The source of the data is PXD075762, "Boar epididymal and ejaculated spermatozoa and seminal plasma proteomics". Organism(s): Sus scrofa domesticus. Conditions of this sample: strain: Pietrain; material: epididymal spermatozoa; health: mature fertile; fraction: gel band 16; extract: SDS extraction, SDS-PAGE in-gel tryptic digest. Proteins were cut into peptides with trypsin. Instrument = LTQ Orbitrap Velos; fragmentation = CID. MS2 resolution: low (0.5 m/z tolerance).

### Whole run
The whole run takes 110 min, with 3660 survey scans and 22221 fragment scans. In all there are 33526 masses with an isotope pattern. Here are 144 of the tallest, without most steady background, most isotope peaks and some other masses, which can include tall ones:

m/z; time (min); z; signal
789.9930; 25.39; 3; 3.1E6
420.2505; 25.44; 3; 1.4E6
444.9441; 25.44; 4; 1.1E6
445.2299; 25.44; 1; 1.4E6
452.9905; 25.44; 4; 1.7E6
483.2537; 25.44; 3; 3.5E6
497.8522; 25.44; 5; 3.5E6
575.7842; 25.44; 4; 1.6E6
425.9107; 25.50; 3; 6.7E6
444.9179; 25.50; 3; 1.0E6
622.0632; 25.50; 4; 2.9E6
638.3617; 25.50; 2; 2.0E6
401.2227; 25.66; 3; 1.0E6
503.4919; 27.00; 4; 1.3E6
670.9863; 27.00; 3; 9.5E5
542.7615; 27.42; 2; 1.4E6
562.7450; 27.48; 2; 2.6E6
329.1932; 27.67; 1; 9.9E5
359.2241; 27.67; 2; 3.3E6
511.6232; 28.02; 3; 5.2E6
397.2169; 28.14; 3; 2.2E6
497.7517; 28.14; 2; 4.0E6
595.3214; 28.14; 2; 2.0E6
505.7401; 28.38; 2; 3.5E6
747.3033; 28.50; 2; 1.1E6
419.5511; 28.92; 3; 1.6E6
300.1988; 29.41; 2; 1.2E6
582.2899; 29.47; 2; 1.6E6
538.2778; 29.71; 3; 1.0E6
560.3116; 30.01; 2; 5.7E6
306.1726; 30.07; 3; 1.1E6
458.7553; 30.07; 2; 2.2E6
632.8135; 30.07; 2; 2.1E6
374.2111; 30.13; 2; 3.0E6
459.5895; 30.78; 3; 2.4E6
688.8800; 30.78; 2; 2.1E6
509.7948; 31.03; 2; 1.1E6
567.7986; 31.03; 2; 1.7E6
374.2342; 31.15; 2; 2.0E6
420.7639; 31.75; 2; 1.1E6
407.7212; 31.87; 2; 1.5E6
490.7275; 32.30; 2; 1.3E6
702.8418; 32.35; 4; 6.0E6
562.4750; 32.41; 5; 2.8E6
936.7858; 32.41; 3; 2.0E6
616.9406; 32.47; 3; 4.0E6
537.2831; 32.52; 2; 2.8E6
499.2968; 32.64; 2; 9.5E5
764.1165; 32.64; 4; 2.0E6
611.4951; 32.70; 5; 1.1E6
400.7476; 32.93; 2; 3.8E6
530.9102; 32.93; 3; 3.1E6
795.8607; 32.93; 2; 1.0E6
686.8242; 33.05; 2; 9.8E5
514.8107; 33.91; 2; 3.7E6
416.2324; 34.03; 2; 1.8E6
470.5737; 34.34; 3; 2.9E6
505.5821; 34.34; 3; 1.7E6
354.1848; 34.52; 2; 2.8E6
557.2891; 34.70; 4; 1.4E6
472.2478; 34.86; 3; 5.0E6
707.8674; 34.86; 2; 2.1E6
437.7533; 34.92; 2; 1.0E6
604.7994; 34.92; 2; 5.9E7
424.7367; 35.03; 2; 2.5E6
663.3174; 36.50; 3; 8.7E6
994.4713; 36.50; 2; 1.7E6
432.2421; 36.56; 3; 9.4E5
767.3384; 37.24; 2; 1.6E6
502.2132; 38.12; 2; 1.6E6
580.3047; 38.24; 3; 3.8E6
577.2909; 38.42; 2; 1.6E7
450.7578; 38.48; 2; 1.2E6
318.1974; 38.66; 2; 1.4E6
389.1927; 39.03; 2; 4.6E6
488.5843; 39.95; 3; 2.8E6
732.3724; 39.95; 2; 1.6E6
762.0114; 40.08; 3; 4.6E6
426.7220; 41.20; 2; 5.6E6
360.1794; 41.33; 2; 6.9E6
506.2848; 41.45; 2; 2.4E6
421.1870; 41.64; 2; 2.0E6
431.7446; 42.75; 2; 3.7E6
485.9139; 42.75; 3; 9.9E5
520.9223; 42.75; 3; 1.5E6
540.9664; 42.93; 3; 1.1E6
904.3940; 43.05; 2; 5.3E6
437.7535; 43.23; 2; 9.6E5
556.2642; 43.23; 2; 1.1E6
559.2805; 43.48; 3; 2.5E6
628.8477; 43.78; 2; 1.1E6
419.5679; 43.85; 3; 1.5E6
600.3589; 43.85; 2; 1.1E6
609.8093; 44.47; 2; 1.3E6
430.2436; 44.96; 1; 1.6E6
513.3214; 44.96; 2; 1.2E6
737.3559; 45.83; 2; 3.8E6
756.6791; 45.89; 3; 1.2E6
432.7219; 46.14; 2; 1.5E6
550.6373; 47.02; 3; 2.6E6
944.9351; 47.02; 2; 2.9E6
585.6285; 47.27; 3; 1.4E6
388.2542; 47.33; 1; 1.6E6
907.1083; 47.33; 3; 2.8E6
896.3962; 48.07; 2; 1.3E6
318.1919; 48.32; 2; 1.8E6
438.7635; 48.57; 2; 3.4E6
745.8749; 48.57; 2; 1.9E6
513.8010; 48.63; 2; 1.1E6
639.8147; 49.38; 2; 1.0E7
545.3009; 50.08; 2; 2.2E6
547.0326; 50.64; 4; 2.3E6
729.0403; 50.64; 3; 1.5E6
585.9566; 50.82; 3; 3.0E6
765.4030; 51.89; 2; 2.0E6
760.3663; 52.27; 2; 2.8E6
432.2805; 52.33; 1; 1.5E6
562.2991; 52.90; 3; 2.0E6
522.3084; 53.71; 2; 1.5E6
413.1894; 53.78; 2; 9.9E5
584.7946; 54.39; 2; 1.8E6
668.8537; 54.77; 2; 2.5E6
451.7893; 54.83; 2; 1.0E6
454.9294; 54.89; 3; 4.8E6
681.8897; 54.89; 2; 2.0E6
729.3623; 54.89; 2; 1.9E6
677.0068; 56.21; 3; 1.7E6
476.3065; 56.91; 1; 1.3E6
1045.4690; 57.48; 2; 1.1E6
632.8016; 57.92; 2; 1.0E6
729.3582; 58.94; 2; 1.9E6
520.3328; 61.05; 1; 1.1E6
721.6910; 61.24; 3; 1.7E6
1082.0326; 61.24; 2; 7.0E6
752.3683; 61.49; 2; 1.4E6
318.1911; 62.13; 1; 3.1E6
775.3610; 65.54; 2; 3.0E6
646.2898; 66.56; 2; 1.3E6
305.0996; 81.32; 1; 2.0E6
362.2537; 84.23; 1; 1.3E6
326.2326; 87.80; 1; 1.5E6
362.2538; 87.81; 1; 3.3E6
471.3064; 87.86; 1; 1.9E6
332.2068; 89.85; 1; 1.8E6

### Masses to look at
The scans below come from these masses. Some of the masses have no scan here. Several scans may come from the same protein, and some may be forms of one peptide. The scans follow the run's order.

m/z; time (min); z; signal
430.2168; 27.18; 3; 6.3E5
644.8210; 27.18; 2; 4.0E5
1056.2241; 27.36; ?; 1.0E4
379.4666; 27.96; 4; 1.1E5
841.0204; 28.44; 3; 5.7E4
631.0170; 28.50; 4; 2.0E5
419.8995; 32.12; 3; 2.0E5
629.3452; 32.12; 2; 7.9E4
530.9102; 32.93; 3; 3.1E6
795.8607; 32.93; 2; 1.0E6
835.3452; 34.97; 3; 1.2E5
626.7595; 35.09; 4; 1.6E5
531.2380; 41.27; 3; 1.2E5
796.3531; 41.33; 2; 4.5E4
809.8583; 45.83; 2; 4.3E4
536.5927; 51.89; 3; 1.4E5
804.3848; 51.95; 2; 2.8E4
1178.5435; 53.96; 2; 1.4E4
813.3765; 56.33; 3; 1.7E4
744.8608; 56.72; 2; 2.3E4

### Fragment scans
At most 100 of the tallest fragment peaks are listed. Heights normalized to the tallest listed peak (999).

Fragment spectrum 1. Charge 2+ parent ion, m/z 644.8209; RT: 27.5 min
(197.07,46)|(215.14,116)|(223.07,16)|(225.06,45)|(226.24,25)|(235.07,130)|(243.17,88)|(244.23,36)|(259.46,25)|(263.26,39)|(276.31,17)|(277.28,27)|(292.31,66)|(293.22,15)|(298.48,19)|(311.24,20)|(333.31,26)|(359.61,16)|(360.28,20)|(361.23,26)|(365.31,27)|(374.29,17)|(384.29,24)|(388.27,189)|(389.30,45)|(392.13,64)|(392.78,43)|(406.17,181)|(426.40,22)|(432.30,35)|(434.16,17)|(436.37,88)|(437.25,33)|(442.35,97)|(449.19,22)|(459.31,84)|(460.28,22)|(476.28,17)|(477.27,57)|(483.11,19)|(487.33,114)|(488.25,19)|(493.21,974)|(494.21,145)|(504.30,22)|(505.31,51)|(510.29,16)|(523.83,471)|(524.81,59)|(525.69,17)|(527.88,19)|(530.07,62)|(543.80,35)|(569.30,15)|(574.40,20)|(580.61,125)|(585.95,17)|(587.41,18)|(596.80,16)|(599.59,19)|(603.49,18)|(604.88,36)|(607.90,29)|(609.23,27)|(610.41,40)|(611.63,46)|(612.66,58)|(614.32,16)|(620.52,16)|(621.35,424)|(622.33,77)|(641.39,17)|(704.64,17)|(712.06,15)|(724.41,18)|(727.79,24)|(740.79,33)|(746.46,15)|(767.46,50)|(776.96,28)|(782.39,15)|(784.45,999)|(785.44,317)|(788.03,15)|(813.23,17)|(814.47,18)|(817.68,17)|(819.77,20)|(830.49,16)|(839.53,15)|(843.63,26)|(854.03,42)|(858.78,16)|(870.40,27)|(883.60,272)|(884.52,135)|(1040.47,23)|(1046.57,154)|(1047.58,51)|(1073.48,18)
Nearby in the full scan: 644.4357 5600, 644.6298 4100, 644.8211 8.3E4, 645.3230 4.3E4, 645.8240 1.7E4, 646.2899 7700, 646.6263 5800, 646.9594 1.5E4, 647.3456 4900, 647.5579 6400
Top hit: EIYVYKGC[+57.0215]TR, high
What each peak is: 215.14: a2, 243.17: b2, 388.27: b3-H2O, 389.30: b3-H2O isotope, 392.78: y6++, 406.17: b3, 436.37: y3, 437.25: y3 isotope, 442.35: y7++, 477.27: a4, 487.33: b4-H2O, 488.25: b4-H2O isotope, 493.21: y4, 494.21: y4 isotope, 505.31: b4, 523.83: y8++, 580.61: y9++, 621.35: y5, 622.33: y5 isotope, 767.46: y6-NH3, 784.45: y6, 785.44: y6 isotope, 883.60: y7, 884.52: y7 isotope, 1046.57: y8, 1047.58: y8 isotope

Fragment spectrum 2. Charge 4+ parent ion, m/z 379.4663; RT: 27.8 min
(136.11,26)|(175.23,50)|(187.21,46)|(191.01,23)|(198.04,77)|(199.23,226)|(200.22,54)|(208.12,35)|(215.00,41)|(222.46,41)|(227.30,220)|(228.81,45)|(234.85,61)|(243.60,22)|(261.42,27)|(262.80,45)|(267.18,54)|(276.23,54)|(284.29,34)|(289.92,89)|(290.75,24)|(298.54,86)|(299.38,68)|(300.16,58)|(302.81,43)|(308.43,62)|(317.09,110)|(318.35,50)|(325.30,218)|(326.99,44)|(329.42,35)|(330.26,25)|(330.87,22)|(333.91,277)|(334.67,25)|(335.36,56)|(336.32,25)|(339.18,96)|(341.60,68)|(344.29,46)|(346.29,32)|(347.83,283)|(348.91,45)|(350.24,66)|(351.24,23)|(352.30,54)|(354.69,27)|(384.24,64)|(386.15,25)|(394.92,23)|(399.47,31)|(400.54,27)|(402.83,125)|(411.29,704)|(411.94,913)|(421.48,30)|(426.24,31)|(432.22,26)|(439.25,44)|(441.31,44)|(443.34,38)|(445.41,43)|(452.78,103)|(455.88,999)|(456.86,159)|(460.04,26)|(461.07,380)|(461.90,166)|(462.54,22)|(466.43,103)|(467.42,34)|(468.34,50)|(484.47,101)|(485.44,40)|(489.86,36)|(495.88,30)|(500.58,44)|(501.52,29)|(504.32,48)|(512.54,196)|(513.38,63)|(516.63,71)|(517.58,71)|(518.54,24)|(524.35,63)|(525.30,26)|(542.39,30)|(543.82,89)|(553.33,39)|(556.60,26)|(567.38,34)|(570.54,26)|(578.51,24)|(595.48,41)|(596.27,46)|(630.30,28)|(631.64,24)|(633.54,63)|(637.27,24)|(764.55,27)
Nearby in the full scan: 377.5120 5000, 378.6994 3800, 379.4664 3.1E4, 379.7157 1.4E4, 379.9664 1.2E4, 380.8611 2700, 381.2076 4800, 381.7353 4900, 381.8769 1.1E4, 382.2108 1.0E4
Top hit: GAAGLPGVAGAPGLPGPR, fairly high
What each peak is: 347.83: b9++, 402.83: b11-H2O++ or y9-NH3++, 411.29: y9++, 411.94: b11++, 426.24: y4, 524.35: b7, 525.30: b7 isotope, 596.27: y6

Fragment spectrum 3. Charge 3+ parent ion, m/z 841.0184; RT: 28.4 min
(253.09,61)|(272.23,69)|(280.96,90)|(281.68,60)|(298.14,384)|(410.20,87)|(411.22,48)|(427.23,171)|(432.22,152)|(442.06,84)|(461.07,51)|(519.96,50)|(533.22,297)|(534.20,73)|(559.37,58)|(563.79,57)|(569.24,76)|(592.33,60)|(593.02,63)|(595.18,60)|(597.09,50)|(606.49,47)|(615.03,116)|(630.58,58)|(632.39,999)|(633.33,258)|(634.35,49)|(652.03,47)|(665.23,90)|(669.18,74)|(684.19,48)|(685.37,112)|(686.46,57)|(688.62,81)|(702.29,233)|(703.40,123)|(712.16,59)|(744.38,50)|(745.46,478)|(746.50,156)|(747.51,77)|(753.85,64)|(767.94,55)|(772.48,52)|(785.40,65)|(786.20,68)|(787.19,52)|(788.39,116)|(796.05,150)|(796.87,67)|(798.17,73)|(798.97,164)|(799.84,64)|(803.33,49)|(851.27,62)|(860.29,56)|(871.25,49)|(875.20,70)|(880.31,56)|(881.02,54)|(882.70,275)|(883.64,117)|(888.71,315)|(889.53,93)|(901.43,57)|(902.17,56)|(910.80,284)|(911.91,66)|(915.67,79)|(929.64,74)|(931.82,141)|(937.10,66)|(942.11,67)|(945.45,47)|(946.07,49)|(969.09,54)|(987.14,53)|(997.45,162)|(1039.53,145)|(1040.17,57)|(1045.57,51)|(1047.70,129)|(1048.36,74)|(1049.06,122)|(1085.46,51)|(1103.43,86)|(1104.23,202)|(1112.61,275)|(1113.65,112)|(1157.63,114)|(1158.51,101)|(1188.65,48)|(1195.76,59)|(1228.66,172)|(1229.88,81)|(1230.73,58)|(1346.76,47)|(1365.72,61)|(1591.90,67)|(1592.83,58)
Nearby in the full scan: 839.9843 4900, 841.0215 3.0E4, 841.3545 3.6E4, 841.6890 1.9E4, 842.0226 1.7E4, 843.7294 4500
Top hit: C[+57.0215]HEC[+57.0215]DTKNTFAC[+57.0215]DHIVTC[+57.0215]PR, high
What each peak is: 272.23: y2, 298.14: b2, 410.20: b3-NH3 or y10+++, 427.23: b3, 432.22: y3, 442.06: y7++, 533.22: y4, 534.20: y4 isotope, 569.24: b4-H2O, 615.03: y10++, 632.39: y5, 633.33: y5 isotope, 688.62: y11++, 702.29: b5, 703.40: b5 isotope, 745.46: y6, 746.50: y6 isotope, 785.40: b6-H2O, 796.05: y13++, 803.33: b6, 882.70: y7, 883.64: y7 isotope, 888.71: b14++, 910.80: y15++, 945.45: b15++, 997.45: y8, 1112.61: y18++, 1157.63: y9, 1158.51: y9 isotope, 1228.66: y10

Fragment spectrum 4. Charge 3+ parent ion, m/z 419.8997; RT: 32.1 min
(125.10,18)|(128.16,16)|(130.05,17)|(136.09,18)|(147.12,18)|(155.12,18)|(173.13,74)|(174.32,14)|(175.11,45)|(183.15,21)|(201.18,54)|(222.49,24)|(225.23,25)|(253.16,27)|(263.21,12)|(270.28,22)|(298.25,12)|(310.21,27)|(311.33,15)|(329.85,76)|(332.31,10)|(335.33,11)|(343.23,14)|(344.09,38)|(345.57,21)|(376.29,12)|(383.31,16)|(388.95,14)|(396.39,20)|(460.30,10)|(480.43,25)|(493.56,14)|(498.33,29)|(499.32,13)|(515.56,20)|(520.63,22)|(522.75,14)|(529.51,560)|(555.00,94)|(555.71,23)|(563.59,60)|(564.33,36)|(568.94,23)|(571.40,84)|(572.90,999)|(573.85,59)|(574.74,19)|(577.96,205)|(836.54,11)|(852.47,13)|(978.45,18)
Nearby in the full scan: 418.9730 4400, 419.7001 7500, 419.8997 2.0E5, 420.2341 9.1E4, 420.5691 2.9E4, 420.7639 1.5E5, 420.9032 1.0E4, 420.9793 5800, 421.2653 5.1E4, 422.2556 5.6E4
Top hit: LSSREIYVYK, fairly high
What each peak is: 173.13: a2, 183.15: b2-H2O, 201.18: b2, 270.28: b3-H2O, 310.21: y2, 529.51: y8++, 572.90: y9++

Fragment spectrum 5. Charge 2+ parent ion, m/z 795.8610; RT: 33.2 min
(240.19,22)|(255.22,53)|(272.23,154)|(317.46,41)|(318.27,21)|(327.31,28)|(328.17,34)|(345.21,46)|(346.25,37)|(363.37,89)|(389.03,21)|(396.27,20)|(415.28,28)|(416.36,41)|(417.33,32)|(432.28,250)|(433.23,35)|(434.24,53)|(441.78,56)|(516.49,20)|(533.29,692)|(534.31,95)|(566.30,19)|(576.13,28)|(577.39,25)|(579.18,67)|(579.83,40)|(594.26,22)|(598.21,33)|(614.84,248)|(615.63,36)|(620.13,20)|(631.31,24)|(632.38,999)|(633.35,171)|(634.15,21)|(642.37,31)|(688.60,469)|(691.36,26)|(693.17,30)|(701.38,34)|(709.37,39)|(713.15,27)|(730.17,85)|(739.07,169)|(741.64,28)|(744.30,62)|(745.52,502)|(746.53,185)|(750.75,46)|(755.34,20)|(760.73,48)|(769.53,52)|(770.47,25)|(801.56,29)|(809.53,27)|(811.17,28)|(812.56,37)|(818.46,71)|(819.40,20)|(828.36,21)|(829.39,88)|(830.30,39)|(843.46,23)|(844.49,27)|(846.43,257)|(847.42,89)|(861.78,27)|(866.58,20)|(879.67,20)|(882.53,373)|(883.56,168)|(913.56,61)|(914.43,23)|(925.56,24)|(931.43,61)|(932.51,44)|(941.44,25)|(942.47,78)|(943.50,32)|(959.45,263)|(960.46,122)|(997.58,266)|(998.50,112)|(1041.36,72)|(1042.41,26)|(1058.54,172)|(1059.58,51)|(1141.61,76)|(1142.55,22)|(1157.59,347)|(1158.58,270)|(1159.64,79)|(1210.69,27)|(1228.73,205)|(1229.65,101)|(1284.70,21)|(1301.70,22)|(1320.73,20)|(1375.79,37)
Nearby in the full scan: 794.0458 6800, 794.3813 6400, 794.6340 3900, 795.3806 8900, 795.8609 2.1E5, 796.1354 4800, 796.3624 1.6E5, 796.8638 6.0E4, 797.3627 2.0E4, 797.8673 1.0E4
Compared with scan 3, this peptide measures about 930.33 Da lighter. Shared peaks include scan 3's y6, y7, y7++, y8, y9, y10, y10++ and y11++.
Top hit: NTFAC[+57.0215]DHIVTC[+57.0215]PR, high
What each peak is: 255.22: y2-NH3, 272.23: y2, 345.21: b3-H2O, 363.37: b3, 415.28: y3-NH3, 416.36: b4-H2O, 432.28: y3, 433.23: y3 isotope, 434.24: b4, 441.78: y7++, 533.29: y4, 534.31: y4 isotope, 566.30: a5, 577.39: b5-NH3, 594.26: b5, 614.84: y10++, 632.38: y5, 633.35: y5 isotope, 688.60: y11++, 691.36: b6-H2O, 709.37: b6, 739.07: y12++, 745.52: y6, 746.53: y6 isotope, 828.36: b7-H2O, 829.39: b7-NH3, 830.30: b7-NH3 isotope, 846.43: b7, 847.42: b7 isotope, 882.53: y7, 883.56: y7 isotope, 931.43: a8, 941.44: b8-H2O, 942.47: b8-NH3, 943.50: b8-NH3 isotope, 959.45: b8, 960.46: b8 isotope, 997.58: y8, 998.50: y8 isotope, 1058.54: b9, 1059.58: b9 isotope, 1141.61: b10-H2O, 1157.59: y9, 1158.58: y9 isotope, 1210.69: y10-H2O, 1228.73: y10, 1229.65: y10 isotope, 1301.70: b11-H2O, 1375.79: y11

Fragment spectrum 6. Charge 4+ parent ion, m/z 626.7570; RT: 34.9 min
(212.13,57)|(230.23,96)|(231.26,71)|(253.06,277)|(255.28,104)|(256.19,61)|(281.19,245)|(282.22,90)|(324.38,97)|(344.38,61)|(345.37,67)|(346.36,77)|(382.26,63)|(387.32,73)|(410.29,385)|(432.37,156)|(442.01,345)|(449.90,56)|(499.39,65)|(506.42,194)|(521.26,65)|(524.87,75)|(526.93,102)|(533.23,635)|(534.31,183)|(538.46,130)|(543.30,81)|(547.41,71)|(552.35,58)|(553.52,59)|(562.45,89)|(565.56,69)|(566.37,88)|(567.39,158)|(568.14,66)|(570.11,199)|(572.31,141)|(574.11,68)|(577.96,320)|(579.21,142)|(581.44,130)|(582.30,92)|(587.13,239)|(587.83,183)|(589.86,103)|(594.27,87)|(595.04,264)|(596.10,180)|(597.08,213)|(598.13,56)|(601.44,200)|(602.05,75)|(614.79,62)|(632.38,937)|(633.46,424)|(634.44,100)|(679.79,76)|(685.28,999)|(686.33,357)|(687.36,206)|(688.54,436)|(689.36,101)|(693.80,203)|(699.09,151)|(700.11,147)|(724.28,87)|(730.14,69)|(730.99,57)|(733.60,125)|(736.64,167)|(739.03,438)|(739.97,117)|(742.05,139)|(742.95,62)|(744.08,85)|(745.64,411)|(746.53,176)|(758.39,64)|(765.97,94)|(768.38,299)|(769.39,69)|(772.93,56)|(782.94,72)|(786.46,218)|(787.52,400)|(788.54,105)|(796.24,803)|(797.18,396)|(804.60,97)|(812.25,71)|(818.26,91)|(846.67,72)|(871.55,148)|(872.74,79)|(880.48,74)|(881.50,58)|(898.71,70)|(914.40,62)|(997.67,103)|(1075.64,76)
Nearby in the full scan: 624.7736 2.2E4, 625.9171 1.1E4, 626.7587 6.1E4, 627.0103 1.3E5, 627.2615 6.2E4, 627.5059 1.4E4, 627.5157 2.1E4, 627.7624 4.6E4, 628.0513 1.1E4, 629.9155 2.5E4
Top hit: C[+39.9949]HEC[+57.0215]DTKNTFAC[+57.0215]DHIVTC[+57.0215]PR, low
What each peak is: 255.28: y2-NH3, 281.19: b2, 382.26: a3, 410.29: b3, 432.37: y3, 442.01: y7++, 499.39: y8++, 533.23: y4, 534.31: y4 isotope, 570.11: b4, 632.38: y5, 633.46: y5 isotope, 685.28: b5, 686.33: b5 isotope, 688.54: y11++, 739.03: y12++, 745.64: y6, 746.53: y6 isotope, 768.38: b6-H2O, 769.39: b6-H2O isotope, 786.46: b6, 796.24: y13++, 871.55: b14-H2O++, 880.48: b14++, 914.40: b7, 997.67: y8

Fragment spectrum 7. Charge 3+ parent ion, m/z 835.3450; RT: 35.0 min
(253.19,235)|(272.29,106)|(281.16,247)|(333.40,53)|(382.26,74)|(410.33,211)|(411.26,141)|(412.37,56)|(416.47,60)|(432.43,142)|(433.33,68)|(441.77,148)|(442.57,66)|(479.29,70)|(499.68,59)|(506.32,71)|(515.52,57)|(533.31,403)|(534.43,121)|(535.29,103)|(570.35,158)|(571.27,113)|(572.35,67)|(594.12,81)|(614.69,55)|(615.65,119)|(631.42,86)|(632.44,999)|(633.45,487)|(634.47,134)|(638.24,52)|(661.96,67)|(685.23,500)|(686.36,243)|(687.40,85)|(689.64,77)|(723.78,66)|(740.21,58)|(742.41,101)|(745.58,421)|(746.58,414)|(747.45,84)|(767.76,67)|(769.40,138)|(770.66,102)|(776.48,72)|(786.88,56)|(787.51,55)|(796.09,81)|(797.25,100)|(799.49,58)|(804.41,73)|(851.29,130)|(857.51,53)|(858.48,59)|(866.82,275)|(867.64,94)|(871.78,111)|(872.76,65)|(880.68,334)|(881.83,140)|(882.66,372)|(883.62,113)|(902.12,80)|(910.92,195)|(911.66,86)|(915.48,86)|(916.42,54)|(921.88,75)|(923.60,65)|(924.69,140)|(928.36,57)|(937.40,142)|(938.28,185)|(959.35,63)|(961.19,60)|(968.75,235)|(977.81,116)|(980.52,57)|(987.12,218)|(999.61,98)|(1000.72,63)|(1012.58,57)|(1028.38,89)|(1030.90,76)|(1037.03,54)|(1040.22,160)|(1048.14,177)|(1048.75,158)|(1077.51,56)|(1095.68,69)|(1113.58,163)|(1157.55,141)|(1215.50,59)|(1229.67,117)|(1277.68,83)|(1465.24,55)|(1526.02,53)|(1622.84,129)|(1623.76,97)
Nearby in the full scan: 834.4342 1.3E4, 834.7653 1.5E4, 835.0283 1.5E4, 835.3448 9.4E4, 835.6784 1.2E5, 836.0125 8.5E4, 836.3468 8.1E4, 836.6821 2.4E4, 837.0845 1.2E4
Against scan 3, this peptide measures about 17.02 Da lighter. The peaks in common include scan 3's y3, y4, y5, y6, y7, y9, y13++ and y15++. Shifted by that mass, divided by the ion's charge: that scan's b2 to 281.16, b3 to 410.33, b5 to 685.23, b14++ to 880.68.
Top hit: C[+39.9949]HEC[+57.0215]DTKNTFAC[+57.0215]DHIVTC[+57.0215]PR, medium
What each peak is: 253.19: a2, 272.29: y2, 281.16: b2, 382.26: a3, 410.33: b3, 432.43: y3, 533.31: y4, 534.43: y4 isotope, 570.35: b4, 632.44: y5, 633.45: y5 isotope, 685.23: b5, 686.36: b5 isotope, 742.41: y18+++, 745.58: y6, 796.09: y13++, 851.29: y14-H2O++, 880.68: b14++, 882.66: y7, 883.62: y7 isotope, 910.92: y15++, 977.81: b16-H2O++, 1028.38: b8 or b17-H2O++, 1037.03: b17++, 1048.14: y17++, 1157.55: y9, 1622.84: b13, 1623.76: b13 isotope

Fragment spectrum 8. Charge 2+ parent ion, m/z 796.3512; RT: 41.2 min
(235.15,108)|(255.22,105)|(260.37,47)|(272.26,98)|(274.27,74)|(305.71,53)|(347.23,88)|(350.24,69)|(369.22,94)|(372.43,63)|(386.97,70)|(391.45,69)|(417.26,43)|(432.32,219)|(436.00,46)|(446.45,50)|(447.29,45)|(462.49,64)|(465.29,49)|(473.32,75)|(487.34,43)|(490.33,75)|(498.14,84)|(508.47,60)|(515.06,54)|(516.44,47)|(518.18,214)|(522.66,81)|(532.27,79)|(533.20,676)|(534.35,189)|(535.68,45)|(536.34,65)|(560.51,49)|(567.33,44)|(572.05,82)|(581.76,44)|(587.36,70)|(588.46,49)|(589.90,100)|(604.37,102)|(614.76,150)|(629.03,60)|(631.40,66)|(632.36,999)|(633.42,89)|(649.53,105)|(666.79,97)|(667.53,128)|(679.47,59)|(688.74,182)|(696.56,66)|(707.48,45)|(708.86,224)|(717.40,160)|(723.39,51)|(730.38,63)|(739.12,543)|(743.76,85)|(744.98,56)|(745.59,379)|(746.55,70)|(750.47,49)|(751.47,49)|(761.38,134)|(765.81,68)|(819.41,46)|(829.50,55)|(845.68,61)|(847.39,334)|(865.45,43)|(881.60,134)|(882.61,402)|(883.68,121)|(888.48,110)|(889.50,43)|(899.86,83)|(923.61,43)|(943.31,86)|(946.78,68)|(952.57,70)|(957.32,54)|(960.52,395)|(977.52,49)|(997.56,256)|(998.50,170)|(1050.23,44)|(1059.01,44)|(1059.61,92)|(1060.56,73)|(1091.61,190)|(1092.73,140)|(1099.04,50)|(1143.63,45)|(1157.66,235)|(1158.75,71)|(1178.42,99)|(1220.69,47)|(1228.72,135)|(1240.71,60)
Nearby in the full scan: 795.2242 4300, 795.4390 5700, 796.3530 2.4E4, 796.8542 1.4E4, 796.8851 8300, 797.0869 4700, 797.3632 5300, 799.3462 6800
Against scan 5, the neutral mass is about 0.98 Da heavier. The peaks in common include scan 5's y4, y5, y6, y7, y8, y9, y10 and y12++.
Top hit: N[+0.9840]TFAC[+57.0215]DHIVTC[+57.0215]PR, fairly high
What each peak is: 255.22: y2-NH3, 272.26: y2, 347.23: b3-NH3, 417.26: b4-H2O, 432.32: y3, 533.20: y4, 534.35: y4 isotope, 567.33: a5, 632.36: y5, 633.42: y5 isotope, 739.12: y12++, 745.59: y6, 746.55: y6 isotope, 819.41: a7, 829.50: b7-H2O, 847.39: b7, 882.61: y7, 883.68: y7 isotope, 960.52: b8, 997.56: y8, 998.50: y8 isotope, 1059.61: b9, 1060.56: b9 isotope, 1143.63: b10-NH3, 1157.66: y9, 1158.75: y9 isotope, 1228.72: y10

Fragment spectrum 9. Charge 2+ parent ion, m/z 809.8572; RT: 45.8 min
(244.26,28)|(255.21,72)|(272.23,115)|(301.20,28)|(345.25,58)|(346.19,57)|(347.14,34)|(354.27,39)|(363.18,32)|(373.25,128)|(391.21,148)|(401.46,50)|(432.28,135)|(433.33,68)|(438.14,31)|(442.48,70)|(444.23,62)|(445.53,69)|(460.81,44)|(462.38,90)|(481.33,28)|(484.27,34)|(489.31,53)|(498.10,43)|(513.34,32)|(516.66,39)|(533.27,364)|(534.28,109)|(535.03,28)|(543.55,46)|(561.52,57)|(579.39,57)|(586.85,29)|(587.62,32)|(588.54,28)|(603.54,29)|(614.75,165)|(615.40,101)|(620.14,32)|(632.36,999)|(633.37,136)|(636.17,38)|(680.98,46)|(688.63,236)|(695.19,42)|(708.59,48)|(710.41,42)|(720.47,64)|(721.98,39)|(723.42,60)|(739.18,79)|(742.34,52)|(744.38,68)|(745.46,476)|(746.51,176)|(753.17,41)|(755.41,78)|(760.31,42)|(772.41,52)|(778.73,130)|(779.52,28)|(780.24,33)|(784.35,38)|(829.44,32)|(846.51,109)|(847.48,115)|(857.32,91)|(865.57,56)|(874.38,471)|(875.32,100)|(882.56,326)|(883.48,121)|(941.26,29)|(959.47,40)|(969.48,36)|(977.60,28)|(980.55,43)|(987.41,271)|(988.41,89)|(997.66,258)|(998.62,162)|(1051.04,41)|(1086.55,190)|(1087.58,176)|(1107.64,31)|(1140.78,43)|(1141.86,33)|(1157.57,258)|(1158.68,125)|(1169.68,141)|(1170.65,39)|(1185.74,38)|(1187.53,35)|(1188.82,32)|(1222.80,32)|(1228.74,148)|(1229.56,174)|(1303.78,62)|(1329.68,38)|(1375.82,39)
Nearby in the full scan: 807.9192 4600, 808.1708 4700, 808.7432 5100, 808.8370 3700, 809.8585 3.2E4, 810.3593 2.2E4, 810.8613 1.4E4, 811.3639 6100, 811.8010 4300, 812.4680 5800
Against scan 5, the neutral mass is about 27.99 Da heavier. Recurring here: scan 5's y5, y6, y7, y8, y9, y10, y10++ and y11++. Shifted by that mass: scan 5's b3 to 391.21, b4 to 462.38, b7 to 874.38, b8 to 987.41, b9 to 1086.55.
Top hit: [+27.9949]-NTFAC[+57.0215]DHIVTC[+57.0215]PR, fairly high
What each peak is: 244.26: b2, 255.21: y2-NH3, 272.23: y2, 363.18: a3, 373.25: b3-H2O, 391.21: b3, 432.28: y3, 444.23: b4-H2O, 462.38: b4, 533.27: y4, 534.28: y4 isotope, 614.75: y10++, 615.40: y5-NH3, 632.36: y5, 633.37: y5 isotope, 688.63: y11++, 745.46: y6, 746.51: y6 isotope, 857.32: b7-NH3, 865.57: y7-NH3, 874.38: b7, 875.32: b7 isotope, 882.56: y7, 883.48: y7 isotope, 959.47: a8, 969.48: b8-H2O, 980.55: y8-NH3, 987.41: b8, 988.41: b8 isotope, 997.66: y8, 998.62: y8 isotope, 1086.55: b9, 1157.57: y9, 1158.68: y9 isotope, 1187.53: b10, 1228.74: y10, 1329.68: b11-H2O

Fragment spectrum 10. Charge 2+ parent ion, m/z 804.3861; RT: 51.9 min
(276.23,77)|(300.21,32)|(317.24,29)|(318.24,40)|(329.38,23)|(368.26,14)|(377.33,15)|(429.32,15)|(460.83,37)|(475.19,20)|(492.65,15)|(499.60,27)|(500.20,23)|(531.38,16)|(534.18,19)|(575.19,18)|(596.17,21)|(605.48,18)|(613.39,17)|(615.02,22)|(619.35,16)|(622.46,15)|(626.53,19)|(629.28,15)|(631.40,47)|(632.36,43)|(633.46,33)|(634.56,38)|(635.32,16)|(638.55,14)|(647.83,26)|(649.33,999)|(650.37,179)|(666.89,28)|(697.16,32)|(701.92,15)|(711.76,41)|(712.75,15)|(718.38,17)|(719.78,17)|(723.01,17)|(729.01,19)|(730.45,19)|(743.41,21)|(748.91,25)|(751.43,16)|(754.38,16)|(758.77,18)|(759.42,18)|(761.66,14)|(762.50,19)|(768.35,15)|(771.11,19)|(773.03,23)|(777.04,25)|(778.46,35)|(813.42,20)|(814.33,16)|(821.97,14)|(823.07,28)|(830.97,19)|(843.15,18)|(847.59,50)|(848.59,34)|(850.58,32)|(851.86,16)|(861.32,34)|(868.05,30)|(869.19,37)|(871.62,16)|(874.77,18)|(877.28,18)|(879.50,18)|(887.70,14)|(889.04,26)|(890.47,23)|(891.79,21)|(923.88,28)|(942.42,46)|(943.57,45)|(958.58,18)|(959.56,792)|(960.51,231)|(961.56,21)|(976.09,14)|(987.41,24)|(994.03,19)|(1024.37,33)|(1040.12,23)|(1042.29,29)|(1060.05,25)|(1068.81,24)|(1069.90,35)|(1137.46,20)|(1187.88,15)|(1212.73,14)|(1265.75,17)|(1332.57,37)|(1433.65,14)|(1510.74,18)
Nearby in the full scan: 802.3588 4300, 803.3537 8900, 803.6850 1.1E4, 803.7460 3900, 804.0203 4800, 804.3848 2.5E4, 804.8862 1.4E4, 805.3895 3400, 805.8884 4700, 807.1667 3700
Top hit: C[+57.0215]RPGYLPDPFETR, high
What each peak is: 276.23: y2, 300.21: b2-NH3, 317.24: b2, 631.40: y5-H2O, 649.33: y5, 650.37: y5 isotope, 861.32: y7, 942.42: b8-NH3, 959.56: b8, 960.51: b8 isotope, 1137.46: y9, 1332.57: b11

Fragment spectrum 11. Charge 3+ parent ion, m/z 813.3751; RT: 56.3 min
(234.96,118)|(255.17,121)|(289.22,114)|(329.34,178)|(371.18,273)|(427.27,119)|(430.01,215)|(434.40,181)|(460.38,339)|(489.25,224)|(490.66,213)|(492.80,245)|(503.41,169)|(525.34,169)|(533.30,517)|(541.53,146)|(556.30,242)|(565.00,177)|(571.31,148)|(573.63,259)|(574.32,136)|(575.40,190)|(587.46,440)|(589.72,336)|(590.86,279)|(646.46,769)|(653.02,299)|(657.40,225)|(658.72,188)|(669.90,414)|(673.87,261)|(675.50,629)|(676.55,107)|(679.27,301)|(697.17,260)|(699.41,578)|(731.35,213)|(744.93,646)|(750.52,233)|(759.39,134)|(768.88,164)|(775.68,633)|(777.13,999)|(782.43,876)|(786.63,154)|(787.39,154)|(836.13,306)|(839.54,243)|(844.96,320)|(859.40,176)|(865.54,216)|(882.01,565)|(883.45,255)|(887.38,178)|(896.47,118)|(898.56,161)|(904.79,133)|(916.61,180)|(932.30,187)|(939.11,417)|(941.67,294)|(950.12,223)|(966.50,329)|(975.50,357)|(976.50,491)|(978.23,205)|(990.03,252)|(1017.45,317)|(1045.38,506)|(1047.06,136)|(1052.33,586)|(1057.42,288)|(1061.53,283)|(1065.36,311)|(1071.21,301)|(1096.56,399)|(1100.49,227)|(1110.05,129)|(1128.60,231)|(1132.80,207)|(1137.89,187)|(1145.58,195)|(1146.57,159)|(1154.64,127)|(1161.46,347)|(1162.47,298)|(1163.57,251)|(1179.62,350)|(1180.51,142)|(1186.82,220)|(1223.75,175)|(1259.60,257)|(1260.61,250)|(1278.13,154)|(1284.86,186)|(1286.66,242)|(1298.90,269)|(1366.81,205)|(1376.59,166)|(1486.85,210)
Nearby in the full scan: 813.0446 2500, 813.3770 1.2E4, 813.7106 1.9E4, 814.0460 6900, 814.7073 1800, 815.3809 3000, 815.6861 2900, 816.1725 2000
Top hit: RGM[+15.9949]GAWPSWTLNC[+57.0215]QN[+0.9840]SDTLAR, medium
What each peak is: 460.38: y4, 489.25: b5, 533.30: y9++, 573.63: b10++, 575.40: y5, 675.50: b6, 676.55: b6 isotope, 759.39: y7-H2O, 777.13: y7, 859.40: b8, 887.38: y8-H2O, 932.30: b16++, 975.50: y16++, 990.03: b17++, 1045.38: b9, 1065.36: y9, 1132.80: b20++ or y20-H2O++, 1179.62: y10, 1180.51: y10 isotope, 1259.60: b11, 1260.61: b11 isotope

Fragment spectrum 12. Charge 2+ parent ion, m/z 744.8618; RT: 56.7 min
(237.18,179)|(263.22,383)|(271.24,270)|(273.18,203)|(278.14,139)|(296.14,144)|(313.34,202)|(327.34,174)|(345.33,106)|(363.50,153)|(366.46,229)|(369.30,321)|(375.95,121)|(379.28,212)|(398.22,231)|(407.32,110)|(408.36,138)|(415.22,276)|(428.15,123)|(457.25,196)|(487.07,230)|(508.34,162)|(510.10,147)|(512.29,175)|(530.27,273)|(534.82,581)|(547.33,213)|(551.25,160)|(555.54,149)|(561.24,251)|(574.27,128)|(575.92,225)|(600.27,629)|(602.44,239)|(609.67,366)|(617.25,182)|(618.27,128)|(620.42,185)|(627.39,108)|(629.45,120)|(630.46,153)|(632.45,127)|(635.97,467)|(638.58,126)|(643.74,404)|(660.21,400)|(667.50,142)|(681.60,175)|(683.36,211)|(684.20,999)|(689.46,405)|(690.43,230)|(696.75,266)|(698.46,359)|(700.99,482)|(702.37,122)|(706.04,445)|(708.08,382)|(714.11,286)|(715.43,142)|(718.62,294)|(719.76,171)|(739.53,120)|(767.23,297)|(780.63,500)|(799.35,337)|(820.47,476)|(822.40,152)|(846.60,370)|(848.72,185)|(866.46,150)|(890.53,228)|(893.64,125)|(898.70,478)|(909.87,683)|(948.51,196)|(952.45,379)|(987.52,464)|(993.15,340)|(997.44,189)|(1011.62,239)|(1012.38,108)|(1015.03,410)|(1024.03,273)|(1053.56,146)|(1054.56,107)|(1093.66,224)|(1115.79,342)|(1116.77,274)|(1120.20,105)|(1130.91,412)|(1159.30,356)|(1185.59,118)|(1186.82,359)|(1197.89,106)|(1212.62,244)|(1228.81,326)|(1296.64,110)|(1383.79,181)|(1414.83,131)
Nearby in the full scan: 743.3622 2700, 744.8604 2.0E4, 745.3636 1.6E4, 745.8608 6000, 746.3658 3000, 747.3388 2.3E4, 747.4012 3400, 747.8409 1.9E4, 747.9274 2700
Top hit: no peptide assigned

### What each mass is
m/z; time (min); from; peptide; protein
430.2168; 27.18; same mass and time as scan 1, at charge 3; EIYVYKGC[+57.0215]TR; UPAR/Ly6 domain-containing protein (A0A8D2C2K2)
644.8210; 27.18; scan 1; EIYVYKGC[+57.0215]TR; UPAR/Ly6 domain-containing protein (A0A8D2C2K2)
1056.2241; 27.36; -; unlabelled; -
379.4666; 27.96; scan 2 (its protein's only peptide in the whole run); GAAGLPGVAGAPGLPGPR; COL1A2 (rests on one peptide)
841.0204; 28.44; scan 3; C[+57.0215]HEC[+57.0215]DTKNTFAC[+57.0215]DHIVTC[+57.0215]PR; UPAR/Ly6 domain-containing protein (A0A8D2C2K2)
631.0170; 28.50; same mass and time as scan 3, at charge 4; C[+57.0215]HEC[+57.0215]DTKNTFAC[+57.0215]DHIVTC[+57.0215]PR; UPAR/Ly6 domain-containing protein (A0A8D2C2K2)
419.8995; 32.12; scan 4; LSSREIYVYK; UPAR/Ly6 domain-containing protein (A0A8D2C2K2)
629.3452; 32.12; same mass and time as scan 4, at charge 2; LSSREIYVYK; UPAR/Ly6 domain-containing protein (A0A8D2C2K2)
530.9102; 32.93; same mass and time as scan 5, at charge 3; NTFAC[+57.0215]DHIVTC[+57.0215]PR; UPAR/Ly6 domain-containing protein (A0A8D2C2K2)
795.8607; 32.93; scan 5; NTFAC[+57.0215]DHIVTC[+57.0215]PR; UPAR/Ly6 domain-containing protein (A0A8D2C2K2)
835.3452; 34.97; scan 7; C[+39.9949]HEC[+57.0215]DTKNTFAC[+57.0215]DHIVTC[+57.0215]PR (uncertain); UPAR/Ly6 domain-containing protein (A0A8D2C2K2), if the peptide is right
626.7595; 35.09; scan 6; C[+39.9949]HEC[+57.0215]DTKNTFAC[+57.0215]DHIVTC[+57.0215]PR (only a guess); UPAR/Ly6 domain-containing protein (A0A8D2C2K2), if the peptide is right
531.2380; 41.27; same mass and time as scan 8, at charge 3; N[+0.9840]TFAC[+57.0215]DHIVTC[+57.0215]PR; UPAR/Ly6 domain-containing protein (A0A8D2C2K2)
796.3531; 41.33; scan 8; N[+0.9840]TFAC[+57.0215]DHIVTC[+57.0215]PR; UPAR/Ly6 domain-containing protein (A0A8D2C2K2)
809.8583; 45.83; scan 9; [+27.9949]-NTFAC[+57.0215]DHIVTC[+57.0215]PR; UPAR/Ly6 domain-containing protein (A0A8D2C2K2)
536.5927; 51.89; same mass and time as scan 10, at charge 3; C[+57.0215]RPGYLPDPFETR; Membrane cofactor protein (A0A8D1VQH9)
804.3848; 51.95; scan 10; C[+57.0215]RPGYLPDPFETR; Membrane cofactor protein (A0A8D1VQH9)
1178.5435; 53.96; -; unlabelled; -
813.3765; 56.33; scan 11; RGM[+15.9949]GAWPSWTLNC[+57.0215]QN[+0.9840]SDTLAR (uncertain); LYZL4, if the peptide is right
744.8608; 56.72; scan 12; unlabelled; -

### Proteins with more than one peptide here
- Scans 1, 3, 4, 5, 8 and 9: 4 peptides of UPAR/Ly6 domain-containing protein (A0A8D2C2K2). These scans cover residues 28-47 and 59-72 of its 154 residues. Scans 6 and 7 may belong here too.